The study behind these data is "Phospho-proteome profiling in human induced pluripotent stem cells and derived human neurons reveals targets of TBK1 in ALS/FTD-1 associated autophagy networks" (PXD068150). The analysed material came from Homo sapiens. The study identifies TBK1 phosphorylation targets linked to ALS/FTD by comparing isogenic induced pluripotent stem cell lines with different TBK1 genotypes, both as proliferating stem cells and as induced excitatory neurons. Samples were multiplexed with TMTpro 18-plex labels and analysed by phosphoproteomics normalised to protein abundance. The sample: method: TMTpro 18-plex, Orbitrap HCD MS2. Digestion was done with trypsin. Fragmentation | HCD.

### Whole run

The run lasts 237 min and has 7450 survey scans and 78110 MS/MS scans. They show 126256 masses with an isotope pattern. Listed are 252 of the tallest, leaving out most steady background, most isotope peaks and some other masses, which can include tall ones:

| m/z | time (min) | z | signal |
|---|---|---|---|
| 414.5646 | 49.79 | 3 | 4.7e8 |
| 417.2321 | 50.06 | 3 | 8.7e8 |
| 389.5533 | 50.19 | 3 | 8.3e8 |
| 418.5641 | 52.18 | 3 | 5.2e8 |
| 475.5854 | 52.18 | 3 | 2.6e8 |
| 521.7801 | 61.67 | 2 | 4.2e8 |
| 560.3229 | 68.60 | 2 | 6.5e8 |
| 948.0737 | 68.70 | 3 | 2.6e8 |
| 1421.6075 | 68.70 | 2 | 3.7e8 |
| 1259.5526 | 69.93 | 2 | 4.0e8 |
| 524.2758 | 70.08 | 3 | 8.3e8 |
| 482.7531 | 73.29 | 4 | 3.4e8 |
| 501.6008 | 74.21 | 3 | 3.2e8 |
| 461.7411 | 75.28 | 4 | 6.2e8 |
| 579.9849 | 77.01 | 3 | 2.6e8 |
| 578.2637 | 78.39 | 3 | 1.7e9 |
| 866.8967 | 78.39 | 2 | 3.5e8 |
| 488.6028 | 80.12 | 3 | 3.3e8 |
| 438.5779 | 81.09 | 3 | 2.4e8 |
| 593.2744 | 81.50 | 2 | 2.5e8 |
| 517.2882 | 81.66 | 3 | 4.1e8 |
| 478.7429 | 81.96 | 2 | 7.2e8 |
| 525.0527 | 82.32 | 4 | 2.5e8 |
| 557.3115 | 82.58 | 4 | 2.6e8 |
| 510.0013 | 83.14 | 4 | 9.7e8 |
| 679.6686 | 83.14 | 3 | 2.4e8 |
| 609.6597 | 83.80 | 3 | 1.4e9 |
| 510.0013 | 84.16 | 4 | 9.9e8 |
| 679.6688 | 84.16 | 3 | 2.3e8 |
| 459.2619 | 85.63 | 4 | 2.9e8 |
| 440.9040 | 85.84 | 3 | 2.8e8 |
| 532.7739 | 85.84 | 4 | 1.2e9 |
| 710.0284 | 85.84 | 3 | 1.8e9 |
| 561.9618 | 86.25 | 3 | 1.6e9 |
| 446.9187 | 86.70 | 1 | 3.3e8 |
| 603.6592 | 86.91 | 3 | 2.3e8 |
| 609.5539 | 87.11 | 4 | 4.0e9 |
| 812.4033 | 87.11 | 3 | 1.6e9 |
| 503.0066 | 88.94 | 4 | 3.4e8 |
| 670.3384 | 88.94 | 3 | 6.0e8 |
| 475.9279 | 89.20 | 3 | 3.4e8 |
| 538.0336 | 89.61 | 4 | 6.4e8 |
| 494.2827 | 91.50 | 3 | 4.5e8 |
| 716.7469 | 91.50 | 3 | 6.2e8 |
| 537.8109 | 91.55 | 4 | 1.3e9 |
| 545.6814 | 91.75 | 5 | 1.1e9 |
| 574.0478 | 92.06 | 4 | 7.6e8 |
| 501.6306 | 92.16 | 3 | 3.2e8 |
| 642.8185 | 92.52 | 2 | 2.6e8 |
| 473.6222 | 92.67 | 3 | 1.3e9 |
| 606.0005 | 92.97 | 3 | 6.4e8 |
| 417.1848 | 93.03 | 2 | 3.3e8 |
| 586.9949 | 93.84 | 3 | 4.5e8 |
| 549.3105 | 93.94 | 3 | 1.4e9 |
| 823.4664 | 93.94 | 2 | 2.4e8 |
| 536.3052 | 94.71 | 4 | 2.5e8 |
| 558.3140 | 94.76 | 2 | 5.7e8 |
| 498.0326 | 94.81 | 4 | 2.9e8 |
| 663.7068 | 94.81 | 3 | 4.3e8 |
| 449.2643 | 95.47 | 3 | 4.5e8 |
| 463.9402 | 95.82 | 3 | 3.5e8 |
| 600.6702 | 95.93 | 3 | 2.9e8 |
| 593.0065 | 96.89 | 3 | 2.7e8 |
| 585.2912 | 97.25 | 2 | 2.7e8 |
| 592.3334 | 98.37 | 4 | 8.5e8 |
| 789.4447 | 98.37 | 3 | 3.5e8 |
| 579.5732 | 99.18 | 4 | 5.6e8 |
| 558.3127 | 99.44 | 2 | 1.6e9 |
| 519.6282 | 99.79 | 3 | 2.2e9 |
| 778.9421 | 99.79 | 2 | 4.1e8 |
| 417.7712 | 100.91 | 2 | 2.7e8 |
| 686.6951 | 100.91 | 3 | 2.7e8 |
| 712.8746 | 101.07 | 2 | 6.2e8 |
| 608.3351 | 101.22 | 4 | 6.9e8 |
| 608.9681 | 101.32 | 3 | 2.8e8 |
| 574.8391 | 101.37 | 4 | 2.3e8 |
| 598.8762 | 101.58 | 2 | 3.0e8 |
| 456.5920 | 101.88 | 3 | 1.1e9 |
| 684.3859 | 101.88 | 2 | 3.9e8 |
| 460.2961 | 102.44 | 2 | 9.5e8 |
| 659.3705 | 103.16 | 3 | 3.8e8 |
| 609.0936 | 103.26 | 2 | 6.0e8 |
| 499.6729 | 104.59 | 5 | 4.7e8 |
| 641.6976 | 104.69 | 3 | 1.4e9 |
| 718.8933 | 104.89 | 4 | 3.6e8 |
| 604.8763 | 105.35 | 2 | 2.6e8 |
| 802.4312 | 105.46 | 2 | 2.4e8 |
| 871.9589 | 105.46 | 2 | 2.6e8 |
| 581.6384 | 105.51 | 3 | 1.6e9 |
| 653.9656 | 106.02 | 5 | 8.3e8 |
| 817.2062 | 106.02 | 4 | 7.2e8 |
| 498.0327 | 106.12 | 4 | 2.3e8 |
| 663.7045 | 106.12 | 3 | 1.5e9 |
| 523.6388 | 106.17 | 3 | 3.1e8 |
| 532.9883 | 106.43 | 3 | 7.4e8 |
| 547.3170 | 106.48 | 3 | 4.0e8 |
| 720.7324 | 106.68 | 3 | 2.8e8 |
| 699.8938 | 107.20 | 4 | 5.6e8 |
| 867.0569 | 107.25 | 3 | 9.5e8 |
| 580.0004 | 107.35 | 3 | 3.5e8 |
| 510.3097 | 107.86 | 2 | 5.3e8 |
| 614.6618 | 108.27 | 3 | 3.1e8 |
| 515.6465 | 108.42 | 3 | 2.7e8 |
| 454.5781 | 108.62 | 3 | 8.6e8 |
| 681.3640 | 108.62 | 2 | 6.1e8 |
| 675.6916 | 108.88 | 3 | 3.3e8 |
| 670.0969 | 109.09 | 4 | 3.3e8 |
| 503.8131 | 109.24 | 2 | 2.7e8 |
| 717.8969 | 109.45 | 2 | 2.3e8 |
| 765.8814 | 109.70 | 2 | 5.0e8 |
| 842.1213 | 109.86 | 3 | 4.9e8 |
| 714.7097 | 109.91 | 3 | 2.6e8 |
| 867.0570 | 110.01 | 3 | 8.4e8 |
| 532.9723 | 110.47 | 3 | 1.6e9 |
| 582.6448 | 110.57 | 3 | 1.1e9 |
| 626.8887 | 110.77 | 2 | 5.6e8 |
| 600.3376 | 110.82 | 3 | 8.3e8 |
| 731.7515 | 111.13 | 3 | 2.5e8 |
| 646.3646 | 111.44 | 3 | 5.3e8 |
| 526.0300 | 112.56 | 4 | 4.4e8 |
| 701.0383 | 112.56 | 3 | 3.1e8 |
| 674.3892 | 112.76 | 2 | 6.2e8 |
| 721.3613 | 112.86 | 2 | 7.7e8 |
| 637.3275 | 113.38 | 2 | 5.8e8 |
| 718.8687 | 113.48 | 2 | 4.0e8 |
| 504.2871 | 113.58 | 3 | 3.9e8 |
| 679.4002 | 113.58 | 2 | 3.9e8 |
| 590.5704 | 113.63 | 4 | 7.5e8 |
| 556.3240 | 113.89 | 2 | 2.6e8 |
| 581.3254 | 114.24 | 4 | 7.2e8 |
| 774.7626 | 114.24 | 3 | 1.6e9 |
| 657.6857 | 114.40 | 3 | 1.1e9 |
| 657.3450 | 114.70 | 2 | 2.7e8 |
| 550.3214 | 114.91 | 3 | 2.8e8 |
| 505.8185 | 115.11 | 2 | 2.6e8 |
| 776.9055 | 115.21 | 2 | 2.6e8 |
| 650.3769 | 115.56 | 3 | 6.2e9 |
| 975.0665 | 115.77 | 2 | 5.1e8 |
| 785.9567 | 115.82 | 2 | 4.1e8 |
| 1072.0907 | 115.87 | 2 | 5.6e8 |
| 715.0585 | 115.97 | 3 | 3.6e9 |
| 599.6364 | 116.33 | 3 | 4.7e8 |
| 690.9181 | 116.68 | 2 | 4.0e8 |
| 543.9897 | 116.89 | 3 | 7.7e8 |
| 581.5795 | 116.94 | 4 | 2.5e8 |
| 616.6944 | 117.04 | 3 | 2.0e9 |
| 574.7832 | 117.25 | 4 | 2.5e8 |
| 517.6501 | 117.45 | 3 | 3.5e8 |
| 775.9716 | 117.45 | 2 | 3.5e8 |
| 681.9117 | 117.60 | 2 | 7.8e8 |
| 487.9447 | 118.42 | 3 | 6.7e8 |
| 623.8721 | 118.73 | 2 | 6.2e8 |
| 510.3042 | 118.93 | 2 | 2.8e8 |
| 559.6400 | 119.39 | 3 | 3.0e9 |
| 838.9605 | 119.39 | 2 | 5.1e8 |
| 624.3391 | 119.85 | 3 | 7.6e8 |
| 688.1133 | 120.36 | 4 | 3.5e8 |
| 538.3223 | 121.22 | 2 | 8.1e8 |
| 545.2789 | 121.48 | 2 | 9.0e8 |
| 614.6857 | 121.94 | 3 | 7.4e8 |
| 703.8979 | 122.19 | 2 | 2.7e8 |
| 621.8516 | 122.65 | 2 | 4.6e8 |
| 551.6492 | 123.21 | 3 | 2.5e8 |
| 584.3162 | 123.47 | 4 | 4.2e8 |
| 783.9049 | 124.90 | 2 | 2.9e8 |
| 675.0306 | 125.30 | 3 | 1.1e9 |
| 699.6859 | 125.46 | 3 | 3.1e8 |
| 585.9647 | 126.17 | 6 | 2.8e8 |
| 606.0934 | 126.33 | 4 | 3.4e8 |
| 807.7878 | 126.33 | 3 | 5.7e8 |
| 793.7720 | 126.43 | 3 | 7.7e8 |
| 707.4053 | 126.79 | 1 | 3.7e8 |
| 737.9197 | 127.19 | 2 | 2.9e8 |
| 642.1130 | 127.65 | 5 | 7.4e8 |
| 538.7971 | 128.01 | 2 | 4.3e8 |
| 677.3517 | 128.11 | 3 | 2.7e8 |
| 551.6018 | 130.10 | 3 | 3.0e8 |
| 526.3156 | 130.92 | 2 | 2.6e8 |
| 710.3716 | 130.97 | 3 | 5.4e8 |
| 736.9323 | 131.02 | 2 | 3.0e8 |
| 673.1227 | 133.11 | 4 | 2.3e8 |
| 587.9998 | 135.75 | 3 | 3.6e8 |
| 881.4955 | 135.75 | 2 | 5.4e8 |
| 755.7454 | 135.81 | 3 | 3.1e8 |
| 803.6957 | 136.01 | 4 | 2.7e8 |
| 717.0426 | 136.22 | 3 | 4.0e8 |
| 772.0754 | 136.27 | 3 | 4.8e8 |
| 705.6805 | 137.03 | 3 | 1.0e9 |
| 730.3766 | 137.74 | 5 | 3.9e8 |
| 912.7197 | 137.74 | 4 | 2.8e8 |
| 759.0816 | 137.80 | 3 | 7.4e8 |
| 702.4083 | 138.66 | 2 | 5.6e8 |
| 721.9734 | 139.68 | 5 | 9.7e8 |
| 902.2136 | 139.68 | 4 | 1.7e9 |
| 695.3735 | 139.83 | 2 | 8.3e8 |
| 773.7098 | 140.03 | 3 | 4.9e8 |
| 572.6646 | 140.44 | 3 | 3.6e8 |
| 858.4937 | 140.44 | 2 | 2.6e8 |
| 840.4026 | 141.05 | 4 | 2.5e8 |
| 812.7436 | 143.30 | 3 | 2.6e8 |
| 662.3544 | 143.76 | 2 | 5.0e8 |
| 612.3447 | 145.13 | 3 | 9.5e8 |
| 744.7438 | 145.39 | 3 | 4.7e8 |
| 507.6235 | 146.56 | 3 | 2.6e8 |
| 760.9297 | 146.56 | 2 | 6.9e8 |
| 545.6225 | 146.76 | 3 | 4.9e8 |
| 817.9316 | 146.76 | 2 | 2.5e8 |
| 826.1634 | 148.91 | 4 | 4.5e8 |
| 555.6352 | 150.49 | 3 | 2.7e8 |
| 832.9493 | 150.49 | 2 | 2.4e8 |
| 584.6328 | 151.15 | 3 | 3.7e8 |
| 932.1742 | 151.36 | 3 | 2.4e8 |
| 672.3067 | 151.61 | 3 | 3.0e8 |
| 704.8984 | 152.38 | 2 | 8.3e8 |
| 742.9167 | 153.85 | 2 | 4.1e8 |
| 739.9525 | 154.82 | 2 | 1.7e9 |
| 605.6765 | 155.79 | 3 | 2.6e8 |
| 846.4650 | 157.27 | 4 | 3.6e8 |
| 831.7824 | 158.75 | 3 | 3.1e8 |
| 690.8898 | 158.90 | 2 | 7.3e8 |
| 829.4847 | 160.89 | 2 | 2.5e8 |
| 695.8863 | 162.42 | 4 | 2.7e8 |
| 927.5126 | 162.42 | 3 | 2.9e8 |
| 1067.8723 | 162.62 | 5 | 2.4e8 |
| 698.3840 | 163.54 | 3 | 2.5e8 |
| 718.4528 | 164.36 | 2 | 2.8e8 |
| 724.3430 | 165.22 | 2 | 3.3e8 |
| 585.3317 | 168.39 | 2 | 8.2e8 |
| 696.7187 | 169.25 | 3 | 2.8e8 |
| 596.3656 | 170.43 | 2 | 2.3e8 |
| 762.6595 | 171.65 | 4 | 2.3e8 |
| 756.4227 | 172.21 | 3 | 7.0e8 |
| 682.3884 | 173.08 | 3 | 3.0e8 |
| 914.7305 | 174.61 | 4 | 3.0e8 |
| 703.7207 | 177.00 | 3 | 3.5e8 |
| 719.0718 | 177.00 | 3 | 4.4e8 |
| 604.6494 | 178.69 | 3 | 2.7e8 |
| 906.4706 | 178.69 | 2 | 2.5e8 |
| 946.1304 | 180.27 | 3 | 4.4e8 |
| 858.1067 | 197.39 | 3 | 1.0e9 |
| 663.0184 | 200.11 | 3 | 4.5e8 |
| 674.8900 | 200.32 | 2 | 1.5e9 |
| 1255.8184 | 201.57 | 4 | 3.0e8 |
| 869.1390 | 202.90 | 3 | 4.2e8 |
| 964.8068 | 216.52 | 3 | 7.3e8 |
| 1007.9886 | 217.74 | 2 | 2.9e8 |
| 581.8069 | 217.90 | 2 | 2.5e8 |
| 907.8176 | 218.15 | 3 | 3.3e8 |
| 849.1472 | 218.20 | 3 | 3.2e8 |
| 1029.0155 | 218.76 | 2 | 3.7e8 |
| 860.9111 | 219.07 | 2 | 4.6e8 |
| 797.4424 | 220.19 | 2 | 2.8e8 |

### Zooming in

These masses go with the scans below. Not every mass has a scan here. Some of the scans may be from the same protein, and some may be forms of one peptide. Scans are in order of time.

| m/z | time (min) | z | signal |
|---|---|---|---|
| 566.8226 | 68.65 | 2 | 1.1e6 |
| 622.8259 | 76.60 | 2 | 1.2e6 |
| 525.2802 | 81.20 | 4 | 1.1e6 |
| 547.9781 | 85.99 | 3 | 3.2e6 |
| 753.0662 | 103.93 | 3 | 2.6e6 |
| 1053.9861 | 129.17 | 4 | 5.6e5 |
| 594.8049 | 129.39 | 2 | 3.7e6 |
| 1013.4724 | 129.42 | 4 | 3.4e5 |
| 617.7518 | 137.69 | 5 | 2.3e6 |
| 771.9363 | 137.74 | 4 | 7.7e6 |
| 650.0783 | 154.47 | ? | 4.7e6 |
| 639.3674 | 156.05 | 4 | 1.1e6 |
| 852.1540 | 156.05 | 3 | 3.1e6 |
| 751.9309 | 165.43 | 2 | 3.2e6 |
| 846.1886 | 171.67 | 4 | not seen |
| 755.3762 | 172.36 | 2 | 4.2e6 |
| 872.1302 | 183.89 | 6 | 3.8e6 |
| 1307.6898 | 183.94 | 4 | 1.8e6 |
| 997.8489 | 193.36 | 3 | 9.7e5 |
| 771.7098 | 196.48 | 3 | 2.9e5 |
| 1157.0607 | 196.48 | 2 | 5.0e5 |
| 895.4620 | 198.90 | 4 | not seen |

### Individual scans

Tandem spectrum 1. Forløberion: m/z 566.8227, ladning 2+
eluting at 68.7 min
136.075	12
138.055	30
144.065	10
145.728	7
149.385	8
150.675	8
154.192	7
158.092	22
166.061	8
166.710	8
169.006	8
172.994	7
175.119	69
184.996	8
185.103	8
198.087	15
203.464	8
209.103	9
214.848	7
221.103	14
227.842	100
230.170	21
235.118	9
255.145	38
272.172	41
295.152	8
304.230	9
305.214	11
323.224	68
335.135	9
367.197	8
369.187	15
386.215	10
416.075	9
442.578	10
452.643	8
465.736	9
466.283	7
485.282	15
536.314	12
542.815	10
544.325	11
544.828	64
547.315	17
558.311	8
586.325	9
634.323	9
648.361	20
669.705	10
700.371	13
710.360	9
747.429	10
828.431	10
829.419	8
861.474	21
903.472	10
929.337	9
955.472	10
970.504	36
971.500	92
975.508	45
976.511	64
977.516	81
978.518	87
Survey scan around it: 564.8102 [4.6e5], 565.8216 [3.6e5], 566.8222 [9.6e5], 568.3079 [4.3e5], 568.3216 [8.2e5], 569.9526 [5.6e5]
Potential peptides:
1. (+304.21)-QNTVNPR	firm, 99%
Source protein: Elongator complex protein 2 (ELP2, Q6IA86)
Peak identities: 175.119 -> y1; 272.172 -> y2; 255.145 -> y2-NH3; 158.092 -> y1-NH3; 861.474 -> b5; 648.361 -> b3; 547.315 -> b2; 369.187 -> y3-NH3; 485.282 -> y4; 700.371 -> y6; 305.214 -> whole tag; 386.215 -> y3; 747.429 -> b4; 586.325 -> y5; 558.311 -> precursor-NH3++

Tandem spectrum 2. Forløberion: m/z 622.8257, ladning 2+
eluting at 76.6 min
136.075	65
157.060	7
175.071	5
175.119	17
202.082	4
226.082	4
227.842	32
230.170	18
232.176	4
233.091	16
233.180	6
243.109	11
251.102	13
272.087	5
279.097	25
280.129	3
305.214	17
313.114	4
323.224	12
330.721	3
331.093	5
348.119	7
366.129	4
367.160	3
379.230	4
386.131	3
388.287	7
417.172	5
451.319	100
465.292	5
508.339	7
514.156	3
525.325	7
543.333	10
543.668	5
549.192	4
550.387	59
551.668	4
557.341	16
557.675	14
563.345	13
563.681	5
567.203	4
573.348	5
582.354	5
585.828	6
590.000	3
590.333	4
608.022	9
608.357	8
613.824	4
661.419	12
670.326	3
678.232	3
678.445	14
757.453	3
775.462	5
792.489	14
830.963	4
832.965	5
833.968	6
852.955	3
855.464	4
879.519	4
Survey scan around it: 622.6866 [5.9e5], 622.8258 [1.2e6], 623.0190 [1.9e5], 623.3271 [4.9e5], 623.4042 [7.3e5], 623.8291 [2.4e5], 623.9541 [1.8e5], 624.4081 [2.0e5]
Potential peptides:
1. YDSSNQVK(+304.21)	firm, 99%
Source protein: Methyl-CpG-binding domain protein 3 (MBD3, O95983)
Peak identities: 451.319 -> y1; 136.075 -> imm(Y); 550.387 -> y2; 279.097 -> b2; 305.214 -> whole tag; 792.489 -> y4; 678.445 -> y3; 251.102 -> a2; 661.419 -> y3-NH3; 243.109 -> internal-NQ; 348.119 -> b3-H2O; 157.060 -> internal-SS-H2O; 417.172 -> internal-SSNQ; 775.462 -> y4-NH3; 175.071 -> internal-SS; 366.129 -> b3; 567.203 -> b5; 879.519 -> y5; 549.192 -> b5-H2O; 613.824 -> precursor-H2O++; 202.082 -> internal-SN; 678.232 -> b6-NH3

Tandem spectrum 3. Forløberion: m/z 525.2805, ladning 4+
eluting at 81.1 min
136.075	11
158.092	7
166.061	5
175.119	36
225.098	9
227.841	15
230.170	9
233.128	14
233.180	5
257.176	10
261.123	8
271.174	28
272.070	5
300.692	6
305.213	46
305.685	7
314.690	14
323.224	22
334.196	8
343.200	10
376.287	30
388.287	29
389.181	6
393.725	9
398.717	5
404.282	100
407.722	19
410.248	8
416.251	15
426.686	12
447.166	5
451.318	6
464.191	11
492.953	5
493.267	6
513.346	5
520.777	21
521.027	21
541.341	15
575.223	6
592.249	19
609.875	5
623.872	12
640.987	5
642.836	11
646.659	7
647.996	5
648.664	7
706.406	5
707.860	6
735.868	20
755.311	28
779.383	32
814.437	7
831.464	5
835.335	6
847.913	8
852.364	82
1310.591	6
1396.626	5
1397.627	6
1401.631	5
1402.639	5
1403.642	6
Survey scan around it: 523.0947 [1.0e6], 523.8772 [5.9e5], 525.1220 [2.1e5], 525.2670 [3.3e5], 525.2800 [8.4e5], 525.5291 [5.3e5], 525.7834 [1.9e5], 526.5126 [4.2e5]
Potential peptides:
1. (+304.21)-VHSGEK(+304.21)PYQC(+57.02)ER	firm, 99%
Source protein: Zinc finger protein 740 (ZNF740, Q8NDX6)
Peak identities: 404.282 -> b1; 852.364 -> y6; 305.213 -> whole tag; 175.119 -> y1; 779.383 -> y10++; 376.287 -> a1; 755.311 -> y5; 271.174 -> b2++; 520.777 -> precursor-H2O++++; 521.027 -> precursor-NH3++++; 735.868 -> y9++; 592.249 -> y4; 407.722 -> b5++; 541.341 -> b2; 416.251 -> b6+++; 314.690 -> b3++; 233.128 -> internal-PY-CO; 623.872 -> b6++; 426.686 -> y6++; 642.836 -> y7++; 464.191 -> y3; 136.075 -> imm(Y); 343.200 -> b4++; 225.098 -> internal-HS; 334.196 -> b4-H2O++; 261.123 -> internal-PY; 847.913 -> y11++; 158.092 -> y1-NH3; 305.685 -> b3-H2O++; 814.437 -> b5; 575.223 -> y4-NH3; 835.335 -> y6-NH3; 389.181 -> internal-PYQ; 706.406 -> internal-SGEK(+304.21); 447.166 -> y3-NH3; 398.717 -> b5-H2O++; 513.346 -> a2

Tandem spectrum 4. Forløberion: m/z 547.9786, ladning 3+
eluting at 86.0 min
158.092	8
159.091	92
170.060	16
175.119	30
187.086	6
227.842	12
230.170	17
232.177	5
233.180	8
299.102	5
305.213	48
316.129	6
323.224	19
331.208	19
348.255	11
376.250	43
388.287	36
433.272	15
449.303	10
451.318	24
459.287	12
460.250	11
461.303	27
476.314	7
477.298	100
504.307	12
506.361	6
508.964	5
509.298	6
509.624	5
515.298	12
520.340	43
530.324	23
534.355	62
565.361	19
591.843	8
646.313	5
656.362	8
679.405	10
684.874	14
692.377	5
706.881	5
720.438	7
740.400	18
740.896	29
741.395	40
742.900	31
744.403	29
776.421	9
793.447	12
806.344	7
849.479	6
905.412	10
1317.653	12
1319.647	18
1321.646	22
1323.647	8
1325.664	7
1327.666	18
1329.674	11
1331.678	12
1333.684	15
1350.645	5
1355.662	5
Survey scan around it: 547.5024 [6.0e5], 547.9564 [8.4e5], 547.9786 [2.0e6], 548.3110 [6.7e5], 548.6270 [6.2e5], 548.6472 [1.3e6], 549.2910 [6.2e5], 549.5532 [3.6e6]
Potential peptides:
1. (+304.21)-K(+304.21)VC(+57.02)GEEGVR	good, 90%
Source protein: Epidermal growth factor receptor kinase substrate 8-like protein 2 (EPS8L2, Q9H6S3)
Peak identities: 305.213 -> whole tag; 175.119 -> y1; 331.208 -> y3; 684.874 -> b7++; 460.250 -> y4; 905.412 -> y8; 591.843 -> b5++; 656.362 -> b6++; 158.092 -> y1-NH3; 806.344 -> y7; 646.313 -> y6

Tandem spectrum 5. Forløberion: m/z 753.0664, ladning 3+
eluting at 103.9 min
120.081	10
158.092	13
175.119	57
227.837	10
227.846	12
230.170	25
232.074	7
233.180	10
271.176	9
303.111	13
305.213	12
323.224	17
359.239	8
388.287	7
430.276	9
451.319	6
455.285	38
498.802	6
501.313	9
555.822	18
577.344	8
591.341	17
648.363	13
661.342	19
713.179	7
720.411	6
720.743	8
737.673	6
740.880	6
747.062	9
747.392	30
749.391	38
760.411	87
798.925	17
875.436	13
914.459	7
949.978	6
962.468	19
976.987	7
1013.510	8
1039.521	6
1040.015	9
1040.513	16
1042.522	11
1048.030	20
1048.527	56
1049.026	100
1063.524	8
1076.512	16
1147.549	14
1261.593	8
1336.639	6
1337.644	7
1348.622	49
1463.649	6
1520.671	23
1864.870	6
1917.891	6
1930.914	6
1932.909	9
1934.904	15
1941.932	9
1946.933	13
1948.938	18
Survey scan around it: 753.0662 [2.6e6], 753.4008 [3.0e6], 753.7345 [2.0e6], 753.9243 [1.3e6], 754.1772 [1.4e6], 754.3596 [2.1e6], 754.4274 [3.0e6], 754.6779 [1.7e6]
Potential peptides:
1. (+304.21)-K(+304.21)GDSNANSDVC(+57.02)AAALR	firm, 99%
Source protein: Proline-, glutamic acid- and leucine-rich protein 1 (PELP1, Q8IZL8)
Peak identities: 760.411 -> y7; 175.119 -> y1; 1348.622 -> y13; 749.391 -> b9++; 455.285 -> b3++; 747.392 -> precursor-NH3+++; 1520.671 -> y15; 661.342 -> y6; 962.468 -> y9; 555.822 -> b5++; 798.925 -> b10++; 591.341 -> b6++; 1076.512 -> y10; 1147.549 -> y11; 875.436 -> y8; 303.111 -> internal-C(+57.02)AA; 648.363 -> b7++; 158.092 -> y1-NH3; 305.213 -> whole tag; 501.313 -> y5; 430.276 -> y4; 747.062 -> precursor-H2O+++; 271.176 -> y2-NH3; 1261.593 -> y12; 359.239 -> y3; 232.074 -> internal-C(+57.02)A; 914.459 -> b12++; 976.987 -> b14-NH3++; 1463.649 -> y14; 949.978 -> b13++; 498.802 -> b4++; 740.880 -> b9-NH3++

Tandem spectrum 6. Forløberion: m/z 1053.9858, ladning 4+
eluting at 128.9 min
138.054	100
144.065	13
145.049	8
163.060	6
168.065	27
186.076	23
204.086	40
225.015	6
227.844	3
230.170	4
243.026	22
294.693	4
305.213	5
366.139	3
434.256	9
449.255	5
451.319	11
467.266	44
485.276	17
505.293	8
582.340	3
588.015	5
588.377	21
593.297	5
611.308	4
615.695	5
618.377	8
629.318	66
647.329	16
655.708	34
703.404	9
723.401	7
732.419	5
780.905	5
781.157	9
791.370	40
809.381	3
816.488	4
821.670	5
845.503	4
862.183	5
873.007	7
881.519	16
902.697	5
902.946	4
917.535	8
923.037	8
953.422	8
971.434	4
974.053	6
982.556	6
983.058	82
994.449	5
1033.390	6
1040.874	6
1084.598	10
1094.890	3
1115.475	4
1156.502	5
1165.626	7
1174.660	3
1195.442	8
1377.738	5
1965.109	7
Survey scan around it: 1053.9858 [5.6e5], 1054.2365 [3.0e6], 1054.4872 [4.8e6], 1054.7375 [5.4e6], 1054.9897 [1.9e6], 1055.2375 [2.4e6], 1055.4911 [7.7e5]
Potential peptides:
1. (+304.21)-EAINITLDHK(+304.21) with an N-glycan of about 2450 Da, composition not settled, taking the precursor as the M+1 isotope peak	good, 90%
Source protein: Procollagen-lysine,2-oxoglutarate 5-dioxygenase 2 (PLOD2, O00469)
Peak identities: 138.054 -> oxonium HexNAc fragment; 983.058 -> Y1++; 204.086 -> oxonium HexNAc; 655.708 -> Y1+++; 168.065 -> oxonium HexNAc-2H2O; 186.076 -> oxonium HexNAc-H2O; 588.377 -> y2; 881.519 -> Y0++; 144.065 -> oxonium HexNAc fragment; 451.319 -> y1; 1084.598 -> Y2++; 703.404 -> y3; 434.256 -> b1; 505.293 -> b2; 917.535 -> y5; 618.377 -> b3; 723.401 -> Y2+++; 1965.109 -> Y1; 1165.626 -> Y3++; 588.015 -> Y0+++; 732.419 -> b4; 305.213 -> whole tag; 816.488 -> y4; 845.503 -> b5; 294.693 -> y2++; 1174.660 -> b8; 366.139 -> oxonium HexHexNAc

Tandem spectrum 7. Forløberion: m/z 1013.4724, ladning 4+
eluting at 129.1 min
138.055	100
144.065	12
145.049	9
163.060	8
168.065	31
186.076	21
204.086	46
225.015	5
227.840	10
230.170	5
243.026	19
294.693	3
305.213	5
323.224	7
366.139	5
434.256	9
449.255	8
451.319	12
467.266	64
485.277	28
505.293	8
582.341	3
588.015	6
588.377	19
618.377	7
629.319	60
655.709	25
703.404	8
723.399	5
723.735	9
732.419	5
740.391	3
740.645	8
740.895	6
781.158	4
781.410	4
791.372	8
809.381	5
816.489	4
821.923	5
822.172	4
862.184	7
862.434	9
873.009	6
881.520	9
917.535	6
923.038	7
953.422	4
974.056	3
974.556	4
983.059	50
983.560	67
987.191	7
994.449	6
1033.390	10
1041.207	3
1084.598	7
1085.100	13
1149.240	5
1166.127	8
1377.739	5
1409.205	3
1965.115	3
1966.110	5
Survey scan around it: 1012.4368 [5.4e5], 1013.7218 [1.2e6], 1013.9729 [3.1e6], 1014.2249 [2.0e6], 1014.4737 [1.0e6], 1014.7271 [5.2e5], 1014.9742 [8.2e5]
Potential peptides:
1. (+304.21)-EAINITLDHK(+304.21), glycosylated (about 2288 Da of glycan, composition uncertain), taking the precursor as the M+1 isotope peak	good, 90%
Source protein: Procollagen-lysine,2-oxoglutarate 5-dioxygenase 2 (PLOD2, O00469)
Peak identities: 138.055 -> oxonium HexNAc fragment; 983.560 -> Y1++ isotope; 983.059 -> Y1++; 204.086 -> oxonium HexNAc; 168.065 -> oxonium HexNAc-2H2O; 655.709 -> Y1+++; 186.076 -> oxonium HexNAc-H2O; 588.377 -> y2; 1085.100 -> Y2++ isotope; 451.319 -> y1; 144.065 -> oxonium HexNAc fragment; 434.256 -> b1; 723.735 -> Y2+++ isotope; 881.520 -> Y0++; 505.293 -> b2; 703.404 -> y3; 618.377 -> b3; 1084.598 -> Y2++; 917.535 -> y5; 588.015 -> Y0+++; 1966.110 -> Y1 isotope; 305.213 -> whole tag; 732.419 -> b4; 723.399 -> Y2+++; 366.139 -> oxonium HexHexNAc; 816.489 -> y4; 1965.115 -> Y1; 294.693 -> y2++

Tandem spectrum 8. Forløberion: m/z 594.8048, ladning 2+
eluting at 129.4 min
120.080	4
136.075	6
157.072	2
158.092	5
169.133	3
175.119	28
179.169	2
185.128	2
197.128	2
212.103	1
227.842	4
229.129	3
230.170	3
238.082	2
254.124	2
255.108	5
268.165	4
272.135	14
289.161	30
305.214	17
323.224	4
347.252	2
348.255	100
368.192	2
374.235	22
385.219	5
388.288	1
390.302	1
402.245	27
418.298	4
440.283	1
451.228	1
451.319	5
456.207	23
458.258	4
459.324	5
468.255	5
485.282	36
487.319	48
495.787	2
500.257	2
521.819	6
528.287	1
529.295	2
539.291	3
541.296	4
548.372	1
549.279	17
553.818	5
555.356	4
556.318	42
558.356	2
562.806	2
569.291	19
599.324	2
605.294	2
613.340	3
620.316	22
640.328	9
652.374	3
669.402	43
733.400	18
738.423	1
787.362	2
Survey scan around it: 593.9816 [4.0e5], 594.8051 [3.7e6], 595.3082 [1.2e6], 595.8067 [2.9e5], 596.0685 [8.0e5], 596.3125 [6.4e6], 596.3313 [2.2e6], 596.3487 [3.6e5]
Potential peptides:
1. (+304.21)-C(+47.98)LAM(+15.99)INR	good, 90%
Source protein: Elongator complex protein 2 (ELP2, Q6IA86)
Peak identities: 669.402 -> y6-CH4SO; 556.318 -> y5-CH4SO; 485.282 -> y4-CH4SO; 289.161 -> y2; 175.119 -> y1; 402.245 -> y3; 456.207 -> b1; 620.316 -> y5; 569.291 -> b2; 733.400 -> y6; 549.279 -> y4; 305.214 -> whole tag; 272.135 -> y2-NH3; 640.328 -> b3; 158.092 -> y1-NH3; 385.219 -> y3-NH3; 541.296 -> a2; 562.806 -> precursor-CH4SO++; 787.362 -> b4

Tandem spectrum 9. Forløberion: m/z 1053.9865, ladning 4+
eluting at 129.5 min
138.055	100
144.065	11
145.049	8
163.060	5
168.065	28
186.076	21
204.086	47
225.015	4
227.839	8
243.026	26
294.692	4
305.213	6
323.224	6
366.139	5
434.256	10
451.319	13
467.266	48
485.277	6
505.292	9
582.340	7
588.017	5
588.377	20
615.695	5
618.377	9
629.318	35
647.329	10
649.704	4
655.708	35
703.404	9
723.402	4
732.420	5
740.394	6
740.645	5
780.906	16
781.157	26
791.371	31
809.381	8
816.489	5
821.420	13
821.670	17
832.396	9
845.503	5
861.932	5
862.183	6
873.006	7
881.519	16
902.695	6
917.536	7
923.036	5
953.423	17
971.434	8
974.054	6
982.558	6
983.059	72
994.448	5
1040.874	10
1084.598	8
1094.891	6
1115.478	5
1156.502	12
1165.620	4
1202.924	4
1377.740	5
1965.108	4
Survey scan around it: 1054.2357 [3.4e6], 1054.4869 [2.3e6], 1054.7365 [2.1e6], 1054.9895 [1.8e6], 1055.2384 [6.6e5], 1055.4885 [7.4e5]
Potential peptides:
1. (+304.21)-EAINITLDHK(+304.21) carrying about 2450 Da of N-glycan of unsettled composition, taking the precursor as the M+1 isotope peak	good, 90%
Source protein: Procollagen-lysine,2-oxoglutarate 5-dioxygenase 2 (PLOD2, O00469)
Peak identities: 138.055 -> oxonium HexNAc fragment; 983.059 -> Y1++; 204.086 -> oxonium HexNAc; 655.708 -> Y1+++; 168.065 -> oxonium HexNAc-2H2O; 186.076 -> oxonium HexNAc-H2O; 588.377 -> y2; 881.519 -> Y0++; 451.319 -> y1; 144.065 -> oxonium HexNAc fragment; 434.256 -> b1; 505.292 -> b2; 618.377 -> b3; 703.404 -> y3; 1084.598 -> Y2++; 917.536 -> y5; 305.213 -> whole tag; 732.420 -> b4; 366.139 -> oxonium HexHexNAc; 816.489 -> y4; 845.503 -> b5; 588.017 -> Y0+++; 294.692 -> y2++; 723.402 -> Y2+++; 1965.108 -> Y1; 1165.620 -> Y3++

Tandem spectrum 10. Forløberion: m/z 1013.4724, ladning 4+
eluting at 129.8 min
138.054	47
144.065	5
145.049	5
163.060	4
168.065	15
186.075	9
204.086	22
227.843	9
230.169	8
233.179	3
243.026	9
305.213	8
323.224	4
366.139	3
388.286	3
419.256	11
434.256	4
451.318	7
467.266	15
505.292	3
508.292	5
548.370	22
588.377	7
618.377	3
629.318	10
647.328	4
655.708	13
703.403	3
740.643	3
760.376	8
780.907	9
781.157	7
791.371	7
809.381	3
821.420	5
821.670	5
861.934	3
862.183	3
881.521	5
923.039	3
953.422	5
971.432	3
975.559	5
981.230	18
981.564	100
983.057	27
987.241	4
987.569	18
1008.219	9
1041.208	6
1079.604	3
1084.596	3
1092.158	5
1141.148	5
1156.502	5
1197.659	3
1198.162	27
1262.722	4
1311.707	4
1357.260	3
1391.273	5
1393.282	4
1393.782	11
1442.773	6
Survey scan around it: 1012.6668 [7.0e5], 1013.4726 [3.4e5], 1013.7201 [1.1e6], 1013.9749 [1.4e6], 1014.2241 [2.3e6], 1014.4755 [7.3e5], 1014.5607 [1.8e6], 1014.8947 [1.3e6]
Potential peptides:
1. (+304.21)-EAINITLDHK(+304.21), glycosylated (about 2288 Da of glycan, composition uncertain), taking the precursor as the M+1 isotope peak	good, 90%
Source protein: Procollagen-lysine,2-oxoglutarate 5-dioxygenase 2 (PLOD2, O00469)
Peak identities: 138.054 -> oxonium HexNAc fragment; 983.057 -> Y1++; 204.086 -> oxonium HexNAc; 168.065 -> oxonium HexNAc-2H2O; 655.708 -> Y1+++; 186.075 -> oxonium HexNAc-H2O; 305.213 -> whole tag; 588.377 -> y2; 451.318 -> y1; 144.065 -> oxonium HexNAc fragment; 881.521 -> Y0++; 434.256 -> b1; 1311.707 -> b9; 505.292 -> b2; 703.403 -> y3; 366.139 -> oxonium HexHexNAc; 1084.596 -> Y2++; 618.377 -> b3

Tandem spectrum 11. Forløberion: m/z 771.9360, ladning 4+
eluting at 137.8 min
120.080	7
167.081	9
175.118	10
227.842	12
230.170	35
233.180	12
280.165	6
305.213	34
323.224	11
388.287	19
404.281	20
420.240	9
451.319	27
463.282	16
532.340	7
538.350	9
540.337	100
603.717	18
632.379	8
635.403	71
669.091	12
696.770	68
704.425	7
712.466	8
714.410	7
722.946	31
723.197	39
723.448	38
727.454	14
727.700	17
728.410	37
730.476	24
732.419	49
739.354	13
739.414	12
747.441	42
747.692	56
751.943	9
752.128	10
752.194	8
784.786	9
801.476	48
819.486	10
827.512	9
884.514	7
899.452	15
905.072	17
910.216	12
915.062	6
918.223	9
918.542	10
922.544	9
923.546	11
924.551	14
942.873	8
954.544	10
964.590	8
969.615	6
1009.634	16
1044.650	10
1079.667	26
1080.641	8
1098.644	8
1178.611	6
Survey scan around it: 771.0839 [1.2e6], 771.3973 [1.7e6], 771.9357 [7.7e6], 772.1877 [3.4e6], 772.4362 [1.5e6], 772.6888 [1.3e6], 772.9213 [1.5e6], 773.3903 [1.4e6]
Potential peptides:
1. (+304.21)-VQK(+304.21)DPSIK(+304.21)PVT(+79.97)PS(+79.97)PSK(+304.21)	firm, 98%
Source protein: Inactive tyrosine-protein kinase PEAK1 (PEAK1, Q9H792)
Peak identities: 540.337 -> b4++; 635.403 -> y3; 747.692 -> precursor-H3PO4++++ isotope; 732.419 -> internal-K(+304.21)DPS; 801.476 -> y5-H3PO4; 747.441 -> precursor-H3PO4++++; 305.213 -> whole tag; 451.319 -> y1; 1079.667 -> b4; 730.476 -> internal-PSIK(+304.21); 404.281 -> b1; 603.717 -> b8+++; 905.072 -> b8++; 899.452 -> y5; 669.091 -> b10+++; 954.544 -> y12-H3PO4++; 1044.650 -> b11-H3PO4++; 538.350 -> y2; 632.379 -> b6++; 532.340 -> b2; 704.425 -> y4-H3PO4; 1178.611 -> y8-H3PO4

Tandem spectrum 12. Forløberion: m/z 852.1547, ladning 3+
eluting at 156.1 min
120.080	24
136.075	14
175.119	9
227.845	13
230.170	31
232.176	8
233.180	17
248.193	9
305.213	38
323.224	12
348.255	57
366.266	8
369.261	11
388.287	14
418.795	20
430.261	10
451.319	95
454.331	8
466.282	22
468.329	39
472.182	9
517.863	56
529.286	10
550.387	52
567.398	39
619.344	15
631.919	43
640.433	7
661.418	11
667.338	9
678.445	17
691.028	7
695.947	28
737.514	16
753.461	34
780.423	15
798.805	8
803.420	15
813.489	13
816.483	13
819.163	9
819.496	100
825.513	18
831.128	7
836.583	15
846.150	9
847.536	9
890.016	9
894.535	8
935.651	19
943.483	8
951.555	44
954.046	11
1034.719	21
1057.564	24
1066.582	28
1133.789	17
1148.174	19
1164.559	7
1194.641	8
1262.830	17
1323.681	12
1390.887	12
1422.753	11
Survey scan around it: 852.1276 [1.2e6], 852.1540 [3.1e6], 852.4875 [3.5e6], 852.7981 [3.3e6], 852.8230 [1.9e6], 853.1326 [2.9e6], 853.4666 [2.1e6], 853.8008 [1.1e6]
Potential peptides:
1. (+304.21)-K(+304.21)VVVVEQN(+0.98)GS(+79.97)FQVK(+304.21)	good, 90%
Source protein: Zinc finger protein 740 (ZNF740, Q8NDX6)
Peak identities: 819.496 -> precursor-H3PO4+++; 451.319 -> y1; 517.863 -> b4++; 550.387 -> y2; 951.555 -> y6-H3PO4; 631.919 -> b6++; 567.398 -> b5++; 468.329 -> b3++; 305.213 -> whole tag; 753.461 -> b8++; 1066.582 -> y7-H3PO4; 695.947 -> b7++; 120.080 -> imm(F); 1034.719 -> b4; 418.795 -> b2++; 935.651 -> b3; 825.513 -> y4; 678.445 -> y3; 1133.789 -> b5; 1262.830 -> b6; 737.514 -> b1; 836.583 -> b2; 816.483 -> b10-H3PO4++; 1323.681 -> y9-H3PO4; 1390.887 -> b7; 369.261 -> b1++; 1422.753 -> y10-H3PO4; 661.418 -> y3-NH3; 954.046 -> b12-H3PO4++; 890.016 -> b11-H3PO4++; 846.150 -> precursor-H2O+++; 1194.641 -> y8-H3PO4; 894.535 -> y5-H3PO4; 1164.559 -> y7

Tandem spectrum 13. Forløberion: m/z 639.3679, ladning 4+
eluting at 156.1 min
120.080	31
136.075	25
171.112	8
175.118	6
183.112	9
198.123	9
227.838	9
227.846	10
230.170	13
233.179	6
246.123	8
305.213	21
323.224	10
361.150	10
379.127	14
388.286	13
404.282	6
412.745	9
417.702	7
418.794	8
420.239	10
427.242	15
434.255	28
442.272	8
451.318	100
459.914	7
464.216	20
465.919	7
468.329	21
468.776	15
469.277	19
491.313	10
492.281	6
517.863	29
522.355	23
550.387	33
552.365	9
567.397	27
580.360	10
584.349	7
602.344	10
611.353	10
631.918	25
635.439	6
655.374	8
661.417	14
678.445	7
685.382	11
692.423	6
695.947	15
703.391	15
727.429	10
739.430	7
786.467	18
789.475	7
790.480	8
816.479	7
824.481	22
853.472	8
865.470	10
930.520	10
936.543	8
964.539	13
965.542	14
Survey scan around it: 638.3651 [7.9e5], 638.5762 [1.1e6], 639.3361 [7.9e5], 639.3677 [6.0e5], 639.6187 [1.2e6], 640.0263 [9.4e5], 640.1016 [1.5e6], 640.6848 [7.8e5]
Same neutral mass as scan 12, at another charge and at about the same time. Shared peaks include that scan's b3++, b4++, b5++, b6++, b7++, y1, y2 and y3.
Potential peptides:
1. (+304.21)-K(+304.21)VVVVEQN(+0.98)GS(+79.97)FQVK(+304.21)	good, 90%
Source protein: Zinc finger protein 740 (ZNF740, Q8NDX6)
Peak identities: 451.318 -> y1; 550.387 -> y2; 120.080 -> imm(F); 517.863 -> b4++; 567.397 -> b5++; 631.918 -> b6++; 305.213 -> whole tag; 468.329 -> b3++; 695.947 -> b7++; 661.417 -> y3-NH3; 865.470 -> b10++; 418.794 -> b2++; 816.479 -> b10-H3PO4++; 678.445 -> y3

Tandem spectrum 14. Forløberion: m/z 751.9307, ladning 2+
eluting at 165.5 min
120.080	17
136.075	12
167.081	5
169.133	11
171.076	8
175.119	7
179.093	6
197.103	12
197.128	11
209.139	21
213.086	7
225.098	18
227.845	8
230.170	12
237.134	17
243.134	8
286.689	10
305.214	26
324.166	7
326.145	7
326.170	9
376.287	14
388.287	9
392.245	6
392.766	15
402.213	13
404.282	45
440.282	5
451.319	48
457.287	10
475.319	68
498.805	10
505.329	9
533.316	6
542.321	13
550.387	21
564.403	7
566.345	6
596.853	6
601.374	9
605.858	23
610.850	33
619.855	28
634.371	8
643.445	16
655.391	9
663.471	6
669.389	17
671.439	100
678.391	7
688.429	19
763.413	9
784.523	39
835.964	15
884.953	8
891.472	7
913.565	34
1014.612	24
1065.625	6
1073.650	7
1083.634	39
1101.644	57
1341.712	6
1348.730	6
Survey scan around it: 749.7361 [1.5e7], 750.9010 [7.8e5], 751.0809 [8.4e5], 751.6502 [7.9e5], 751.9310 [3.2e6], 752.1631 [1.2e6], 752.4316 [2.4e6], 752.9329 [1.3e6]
Potential peptides:
1. (+304.21)-VAPVLETSHVF	firm, 99%
Source protein: Elongator complex protein 2 (ELP2, Q6IA86)
Peak identities: 671.439 -> b4; 475.319 -> b2; 1101.644 -> b8; 404.282 -> b1; 784.523 -> b5; 1083.634 -> b8-H2O; 913.565 -> b6; 610.850 -> b9-H2O++; 619.855 -> b9++; 305.214 -> whole tag; 1014.612 -> b7; 209.139 -> internal-HV-CO; 225.098 -> internal-SH; 237.134 -> internal-HV; 669.389 -> b10++; 120.080 -> imm(F); 643.445 -> a4; 376.287 -> a1; 402.213 -> y3; 197.103 -> internal-SH-CO; 197.128 -> internal-PV; 169.133 -> internal-PV-CO; 243.134 -> internal-LE; 326.145 -> internal-TSH; 324.166 -> internal-SHV; 1073.650 -> a8

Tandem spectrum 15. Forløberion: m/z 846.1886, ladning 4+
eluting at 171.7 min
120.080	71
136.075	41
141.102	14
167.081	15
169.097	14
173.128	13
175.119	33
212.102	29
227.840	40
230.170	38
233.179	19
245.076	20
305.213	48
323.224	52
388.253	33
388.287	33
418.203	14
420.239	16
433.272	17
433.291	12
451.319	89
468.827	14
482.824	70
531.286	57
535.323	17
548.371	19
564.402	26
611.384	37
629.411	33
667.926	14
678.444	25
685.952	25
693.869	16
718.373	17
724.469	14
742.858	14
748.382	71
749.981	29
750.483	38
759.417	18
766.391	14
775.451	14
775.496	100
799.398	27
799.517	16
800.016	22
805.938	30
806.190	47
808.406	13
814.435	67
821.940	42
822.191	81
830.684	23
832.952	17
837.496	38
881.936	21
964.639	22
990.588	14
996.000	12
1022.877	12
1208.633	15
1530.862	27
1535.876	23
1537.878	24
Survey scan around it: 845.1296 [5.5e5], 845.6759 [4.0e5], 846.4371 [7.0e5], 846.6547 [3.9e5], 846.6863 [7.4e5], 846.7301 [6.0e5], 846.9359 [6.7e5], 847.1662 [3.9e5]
Potential peptides:
1. (+304.21)-QK(+304.21)VPPVLQVLHC(+57.02)GDES(+79.97)M(+15.99)LDIGGER	good, 90%
Source protein: Probable ATP-dependent RNA helicase DDX41 (DDX41, Q9UJV9)
Peak identities: 482.824 -> b3++; 531.286 -> y5; 305.213 -> whole tag; 750.483 -> b8++ isotope; 629.411 -> b6++; 175.119 -> y1; 749.981 -> b8++; 685.952 -> b7++; 800.016 -> b9++ isotope; 964.639 -> b3; 433.272 -> b1; 799.517 -> b9++; 418.203 -> y4; 433.291 -> b2++

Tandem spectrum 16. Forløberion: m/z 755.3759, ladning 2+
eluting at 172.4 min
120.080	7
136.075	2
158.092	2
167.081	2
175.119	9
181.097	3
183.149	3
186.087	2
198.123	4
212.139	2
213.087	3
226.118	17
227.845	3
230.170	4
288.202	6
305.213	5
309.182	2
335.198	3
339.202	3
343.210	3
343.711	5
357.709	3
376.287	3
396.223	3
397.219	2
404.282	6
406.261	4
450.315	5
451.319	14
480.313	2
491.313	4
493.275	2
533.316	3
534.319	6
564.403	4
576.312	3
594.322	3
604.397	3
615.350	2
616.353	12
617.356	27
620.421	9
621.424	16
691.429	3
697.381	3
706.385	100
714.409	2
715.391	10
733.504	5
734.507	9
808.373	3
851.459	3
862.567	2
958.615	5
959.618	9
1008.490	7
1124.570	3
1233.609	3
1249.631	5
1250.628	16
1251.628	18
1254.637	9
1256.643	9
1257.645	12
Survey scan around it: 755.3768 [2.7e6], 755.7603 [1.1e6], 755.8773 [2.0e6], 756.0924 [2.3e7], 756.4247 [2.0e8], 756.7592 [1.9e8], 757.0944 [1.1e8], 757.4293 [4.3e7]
Potential peptides:
1. (+304.21)-VSISC(+57.02)FGS(+79.97)LR	firm, 99%
Source protein: Ubiquitin carboxyl-terminal hydrolase 31 (USP31, Q70CQ4)
Peak identities: 706.385 -> precursor-H3PO4++; 175.119 -> y1; 1008.490 -> y9-H3PO4; 120.080 -> imm(F); 404.282 -> b1; 288.202 -> y2; 305.213 -> whole tag; 491.313 -> b2; 604.397 -> b3; 1124.570 -> b8-H3PO4; 851.459 -> b5; 691.429 -> b4; 808.373 -> y7-H3PO4; 376.287 -> a1; 158.092 -> y1-NH3

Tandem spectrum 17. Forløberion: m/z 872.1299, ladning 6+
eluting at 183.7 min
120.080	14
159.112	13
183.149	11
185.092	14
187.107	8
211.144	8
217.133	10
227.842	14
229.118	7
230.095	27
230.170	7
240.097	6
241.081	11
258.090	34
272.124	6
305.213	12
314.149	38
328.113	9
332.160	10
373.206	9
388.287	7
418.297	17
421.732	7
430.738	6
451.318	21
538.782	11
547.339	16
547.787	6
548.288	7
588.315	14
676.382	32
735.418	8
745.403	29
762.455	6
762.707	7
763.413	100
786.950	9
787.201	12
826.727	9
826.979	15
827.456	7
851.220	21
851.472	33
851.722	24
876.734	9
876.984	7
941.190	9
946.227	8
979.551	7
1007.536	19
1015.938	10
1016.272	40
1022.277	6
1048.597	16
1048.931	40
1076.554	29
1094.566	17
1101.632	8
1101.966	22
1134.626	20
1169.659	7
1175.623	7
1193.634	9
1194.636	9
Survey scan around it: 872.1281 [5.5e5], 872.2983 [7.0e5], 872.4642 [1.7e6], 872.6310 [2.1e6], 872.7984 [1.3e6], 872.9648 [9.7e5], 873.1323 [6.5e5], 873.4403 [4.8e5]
Potential peptides:
1. (+304.21)-IEESPFSVEESSTTPC(+57.02)PLLTGGRPLPTLEVK(+304.21)PPDRPSS(+79.97)K(+304.21)	tentative, 50%
2. (+304.21)-IEESPFSVEESSTTPC(+57.02)PLLTGGRPLPTLEVK(+304.21)PPDRPS(+79.97)SK(+304.21)	speculative, 25%
3. (+304.21)-IEESPFSVEESSTT(+79.97)PC(+57.02)PLLTGGRPLPTLEVK(+304.21)PPDRPSSK(+304.21)	speculative, 5%
Source protein: Splicing factor, suppressor of white-apricot homolog (SFSWAP, Q12872), if the peptide is right
Peak identities (best match): 763.413 -> b4; 1048.931 -> y23+++ isotope; 314.149 -> internal-SPF-H2O; 676.382 -> b3; 1076.554 -> b7-H2O; 745.403 -> b4-H2O; 451.318 -> y1; 1007.536 -> b6; 1094.566 -> b7; 418.297 -> b1; 1048.597 -> y23+++; 547.339 -> b2; 120.080 -> imm(F); 305.213 -> whole tag; 332.160 -> internal-SPF; 1194.636 -> b8 isotope; 1193.634 -> b8; 735.418 -> a4; 1169.659 -> y8-H3PO4; 1175.623 -> b8-H2O

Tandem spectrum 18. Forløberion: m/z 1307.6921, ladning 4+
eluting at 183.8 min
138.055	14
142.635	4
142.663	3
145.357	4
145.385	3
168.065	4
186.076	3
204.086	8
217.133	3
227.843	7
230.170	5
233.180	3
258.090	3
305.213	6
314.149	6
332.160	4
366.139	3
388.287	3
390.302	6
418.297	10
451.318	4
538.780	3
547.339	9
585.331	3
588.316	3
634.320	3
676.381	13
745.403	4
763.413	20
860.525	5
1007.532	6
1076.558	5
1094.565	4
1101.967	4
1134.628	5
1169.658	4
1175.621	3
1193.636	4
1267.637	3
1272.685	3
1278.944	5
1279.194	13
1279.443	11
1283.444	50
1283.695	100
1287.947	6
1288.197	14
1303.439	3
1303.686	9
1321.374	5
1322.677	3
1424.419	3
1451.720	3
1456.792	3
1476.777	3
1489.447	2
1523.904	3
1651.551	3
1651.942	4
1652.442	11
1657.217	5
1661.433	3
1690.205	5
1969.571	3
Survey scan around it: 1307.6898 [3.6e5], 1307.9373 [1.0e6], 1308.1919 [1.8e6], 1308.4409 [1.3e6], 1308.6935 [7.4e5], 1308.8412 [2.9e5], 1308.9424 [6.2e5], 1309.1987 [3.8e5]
Potential peptides:
1. (+304.21)-IEESPFSVEESSTTPC(+57.02)PLLTGGRPLPTLEVK(+304.21)PPDRPSS(+79.97)K(+304.21)	tentative, 55%
2. (+304.21)-IEESPFSVEESSTTPC(+57.02)PLLTGGRPLPTLEVK(+304.21)PPDRPS(+79.97)SK(+304.21)	speculative, 35%
Source protein: Splicing factor, suppressor of white-apricot homolog (SFSWAP, Q12872)
Peak identities (best match): 763.413 -> b4; 676.381 -> b3; 1652.442 -> y25-H3PO4++ isotope; 418.297 -> b1; 1303.686 -> precursor-NH3++++ isotope; 547.339 -> b2; 305.213 -> whole tag; 390.302 -> a1; 314.149 -> internal-SPF-H2O; 1007.532 -> b6; 1076.558 -> b7-H2O; 860.525 -> y5-H3PO4; 1169.658 -> y8-H3PO4; 1094.565 -> b7; 451.318 -> y1; 1651.942 -> y25-H3PO4++; 332.160 -> internal-SPF; 1193.636 -> b8; 745.403 -> b4-H2O; 1175.621 -> b8-H2O; 1322.677 -> b9; 1303.439 -> precursor-NH3++++; 634.320 -> y8++; 1267.637 -> y8; 585.331 -> y8-H3PO4++; 1451.720 -> b10

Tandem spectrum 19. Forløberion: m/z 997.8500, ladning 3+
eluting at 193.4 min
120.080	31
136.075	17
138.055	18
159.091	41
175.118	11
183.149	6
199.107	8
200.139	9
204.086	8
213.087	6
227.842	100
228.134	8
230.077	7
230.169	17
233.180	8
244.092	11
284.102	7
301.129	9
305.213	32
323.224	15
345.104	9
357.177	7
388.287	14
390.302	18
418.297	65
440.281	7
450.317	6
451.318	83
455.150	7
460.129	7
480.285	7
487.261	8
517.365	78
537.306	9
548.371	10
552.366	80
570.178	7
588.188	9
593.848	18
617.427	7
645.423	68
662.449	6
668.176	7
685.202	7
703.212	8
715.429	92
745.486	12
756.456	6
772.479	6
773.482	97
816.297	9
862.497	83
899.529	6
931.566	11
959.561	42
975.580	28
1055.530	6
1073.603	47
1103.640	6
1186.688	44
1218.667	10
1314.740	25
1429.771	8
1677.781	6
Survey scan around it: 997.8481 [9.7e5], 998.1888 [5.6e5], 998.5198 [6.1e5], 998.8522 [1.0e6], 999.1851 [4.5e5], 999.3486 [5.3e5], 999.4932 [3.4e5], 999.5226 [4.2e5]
Potential peptides:
1. (+304.21)-IVQQWNLQDNDDDQLFYTK(+304.21)	firm, 99%
Source protein: Procollagen-lysine,2-oxoglutarate 5-dioxygenase 2 (PLOD2, O00469)
Peak identities: 773.482 -> b4; 715.429 -> y3; 862.497 -> y4; 451.318 -> y1; 552.366 -> y2; 517.365 -> b2; 645.423 -> b3; 418.297 -> b1; 1073.603 -> b6; 1186.688 -> b7; 959.561 -> b5; 159.091 -> imm(W); 305.213 -> whole tag; 120.080 -> imm(F); 975.580 -> y5; 1314.740 -> b8; 390.302 -> a1; 136.075 -> imm(Y); 745.486 -> a4; 244.092 -> internal-QD; 931.566 -> a5; 1218.667 -> y7; 200.139 -> internal-VQ-CO; 345.104 -> internal-DND; 301.129 -> internal-WN; 228.134 -> internal-VQ; 1429.771 -> b9; 460.129 -> internal-DNDD; 617.427 -> a3; 357.177 -> internal-LQD; 230.077 -> internal-DN; 756.456 -> b4-NH3; 1677.781 -> y11; 1103.640 -> y6

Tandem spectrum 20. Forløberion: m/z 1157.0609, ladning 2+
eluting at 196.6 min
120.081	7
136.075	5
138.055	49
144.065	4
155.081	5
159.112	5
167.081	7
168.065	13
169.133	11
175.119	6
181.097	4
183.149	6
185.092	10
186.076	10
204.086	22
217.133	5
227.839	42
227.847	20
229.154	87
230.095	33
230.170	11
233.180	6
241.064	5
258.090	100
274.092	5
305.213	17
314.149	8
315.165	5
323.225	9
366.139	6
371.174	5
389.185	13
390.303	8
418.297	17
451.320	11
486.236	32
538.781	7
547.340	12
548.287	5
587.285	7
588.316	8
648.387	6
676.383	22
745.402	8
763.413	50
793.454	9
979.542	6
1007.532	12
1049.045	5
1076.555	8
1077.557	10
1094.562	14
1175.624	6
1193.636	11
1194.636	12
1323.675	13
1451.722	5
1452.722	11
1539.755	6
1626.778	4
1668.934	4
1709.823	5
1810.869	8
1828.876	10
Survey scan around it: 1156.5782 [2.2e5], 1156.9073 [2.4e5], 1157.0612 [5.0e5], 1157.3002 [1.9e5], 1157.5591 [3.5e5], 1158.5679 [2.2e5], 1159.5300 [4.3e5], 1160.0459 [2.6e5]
Potential peptides:
1. (+304.21)-IEESPFSVEESSTTPC(+57.02)PL	firm, 99%
Source protein: Splicing factor, suppressor of white-apricot homolog (SFSWAP, Q12872)
Peak identities: 229.154 -> y2; 763.413 -> b4; 486.236 -> y4; 676.383 -> b3; 305.213 -> whole tag; 418.297 -> b1; 1094.562 -> b7; 389.185 -> y3; 1007.532 -> b6; 1194.636 -> b8 isotope; 547.340 -> b2; 1193.636 -> b8; 1077.557 -> b7-H2O isotope; 1076.555 -> b7-H2O; 745.402 -> b4-H2O; 390.303 -> a1; 120.081 -> imm(F); 587.285 -> y5; 1175.624 -> b8-H2O; 648.387 -> a3; 979.542 -> a6; 371.174 -> y3-H2O; 1451.722 -> b10

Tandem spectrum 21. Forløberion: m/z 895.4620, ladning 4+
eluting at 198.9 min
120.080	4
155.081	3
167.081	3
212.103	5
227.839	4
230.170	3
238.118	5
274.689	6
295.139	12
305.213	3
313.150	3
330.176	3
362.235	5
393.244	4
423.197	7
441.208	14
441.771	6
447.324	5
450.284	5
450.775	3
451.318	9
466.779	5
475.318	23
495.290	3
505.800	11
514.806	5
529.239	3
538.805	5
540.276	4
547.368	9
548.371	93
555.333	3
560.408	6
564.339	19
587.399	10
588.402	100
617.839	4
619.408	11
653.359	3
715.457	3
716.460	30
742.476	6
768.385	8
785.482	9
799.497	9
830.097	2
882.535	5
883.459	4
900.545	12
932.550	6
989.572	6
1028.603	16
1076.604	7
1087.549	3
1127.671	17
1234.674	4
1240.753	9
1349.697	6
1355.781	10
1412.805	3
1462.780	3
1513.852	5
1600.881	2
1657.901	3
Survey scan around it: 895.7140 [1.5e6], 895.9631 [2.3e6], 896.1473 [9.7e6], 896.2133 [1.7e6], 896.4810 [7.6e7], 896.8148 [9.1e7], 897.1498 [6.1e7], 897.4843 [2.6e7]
Potential peptides:
1. (+304.21)-VGAGFRPM(+15.99)LPSQGAPQRPLS(+79.97)TFS(+79.97)PAPK(+304.21)	tentative, 40%
2. (+304.21)-VGAGFRPM(+15.99)LPS(+79.97)QGAPQRPLSTFS(+79.97)PAPK(+304.21)	speculative, 35%
3. (+304.21)-VGAGFRPM(+15.99)LPSQGAPQRPLST(+79.97)FS(+79.97)PAPK(+304.21)	speculative, 15%
Source protein: Transcription factor 19 (TCF19, Q9Y242)
Peak identities (best match): 548.371 -> y2; 716.460 -> y4; 441.208 -> internal-PSQGA; 295.139 -> internal-PSQ-H2O; 619.408 -> y3; 785.482 -> y5-H3PO4; 451.318 -> y1; 274.689 -> y2++; 932.550 -> y6-H3PO4; 466.779 -> y6-H3PO4++; 120.080 -> imm(F); 393.244 -> y5-H3PO4++; 883.459 -> y5; 313.150 -> internal-PSQ; 495.290 -> b7++; 305.213 -> whole tag

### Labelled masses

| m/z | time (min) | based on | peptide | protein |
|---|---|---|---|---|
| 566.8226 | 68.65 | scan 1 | (+304.21)-QNTVNPR | ELP2 |
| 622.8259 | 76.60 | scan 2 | YDSSNQVK(+304.21) | MBD3 |
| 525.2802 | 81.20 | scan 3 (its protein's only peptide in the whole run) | (+304.21)-VHSGEK(+304.21)PYQC(+57.02)ER | ZNF740 (rests on one peptide) |
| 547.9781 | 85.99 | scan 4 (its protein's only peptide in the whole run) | (+304.21)-K(+304.21)VC(+57.02)GEEGVR | EPS8L2 (rests on one peptide) |
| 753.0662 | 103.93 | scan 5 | (+304.21)-K(+304.21)GDSNANSDVC(+57.02)AAALR | PELP1 |
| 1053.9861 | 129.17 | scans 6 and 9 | (+304.21)-EAINITLDHK(+304.21), glycosylated (about 2450 Da of glycan, composition uncertain), taking the precursor as the M+1 isotope peak | PLOD2 |
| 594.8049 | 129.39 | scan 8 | (+304.21)-C(+47.98)LAM(+15.99)INR | ELP2 |
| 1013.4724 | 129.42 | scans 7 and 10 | (+304.21)-EAINITLDHK(+304.21) with an N-glycan of about 2288 Da, composition not settled, taking the precursor as the M+1 isotope peak | PLOD2 |
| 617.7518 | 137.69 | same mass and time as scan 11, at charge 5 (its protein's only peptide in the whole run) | (+304.21)-VQK(+304.21)DPSIK(+304.21)PVT(+79.97)PS(+79.97)PSK(+304.21) | PEAK1 (rests on one peptide) |
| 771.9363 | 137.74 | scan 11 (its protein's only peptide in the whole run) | (+304.21)-VQK(+304.21)DPSIK(+304.21)PVT(+79.97)PS(+79.97)PSK(+304.21) | PEAK1 (rests on one peptide) |
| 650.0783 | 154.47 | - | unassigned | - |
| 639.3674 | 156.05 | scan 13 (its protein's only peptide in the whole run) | (+304.21)-K(+304.21)VVVVEQN(+0.98)GS(+79.97)FQVK(+304.21) | ZNF740 (rests on one peptide) |
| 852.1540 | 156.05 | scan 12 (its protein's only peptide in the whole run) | (+304.21)-K(+304.21)VVVVEQN(+0.98)GS(+79.97)FQVK(+304.21) | ZNF740 (rests on one peptide) |
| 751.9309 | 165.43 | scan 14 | (+304.21)-VAPVLETSHVF | ELP2 |
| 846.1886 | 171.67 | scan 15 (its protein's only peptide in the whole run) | (+304.21)-QK(+304.21)VPPVLQVLHC(+57.02)GDES(+79.97)M(+15.99)LDIGGER | DDX41 (rests on one peptide) |
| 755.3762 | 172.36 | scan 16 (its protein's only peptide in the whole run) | (+304.21)-VSISC(+57.02)FGS(+79.97)LR | USP31 (rests on one peptide) |
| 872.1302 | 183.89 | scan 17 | (+304.21)-IEESPFSVEESSTTPC(+57.02)PLLTGGRPLPTLEVK(+304.21)PPDRPSS(+79.97)K(+304.21) (only a guess) | SFSWAP, if the peptide is right |
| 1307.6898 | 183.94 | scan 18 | (+304.21)-IEESPFSVEESSTTPC(+57.02)PLLTGGRPLPTLEVK(+304.21)PPDRPSS(+79.97)K(+304.21) (site uncertain) | SFSWAP |
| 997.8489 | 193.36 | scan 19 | (+304.21)-IVQQWNLQDNDDDQLFYTK(+304.21) | PLOD2 |
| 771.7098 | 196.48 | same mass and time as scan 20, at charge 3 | (+304.21)-IEESPFSVEESSTTPC(+57.02)PL | SFSWAP |
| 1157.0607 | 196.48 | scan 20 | (+304.21)-IEESPFSVEESSTTPC(+57.02)PL | SFSWAP |
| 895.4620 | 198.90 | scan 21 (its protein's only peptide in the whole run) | (+304.21)-VGAGFRPM(+15.99)LPSQGAPQRPLS(+79.97)TFS(+79.97)PAPK(+304.21) (site uncertain) | TCF19 (rests on one peptide) |

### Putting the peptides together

- Scans 1, 8 and 14: 3 peptides of Elongator complex protein 2 (ELP2, Q6IA86). These scans cover residues 2-12, 370-376 and 443-449 of its 826 residues.
- Scans 3, 12 and 13: 2 peptides of Zinc finger protein 740 (ZNF740, Q8NDX6). These scans cover residues 83-96 and 150-161 of its 193 residues.
- Scans 6, 7, 9, 10 and 19: 2 peptides of Procollagen-lysine,2-oxoglutarate 5-dioxygenase 2 (PLOD2, O00469). These scans cover residues 179-197 and 206-215 of its 737 residues.
- Scans 18 and 20: 2 peptides of Splicing factor, suppressor of white-apricot homolog (SFSWAP, Q12872). These scans cover residues 706-744 of its 951 residues. Scan 17 may belong here too.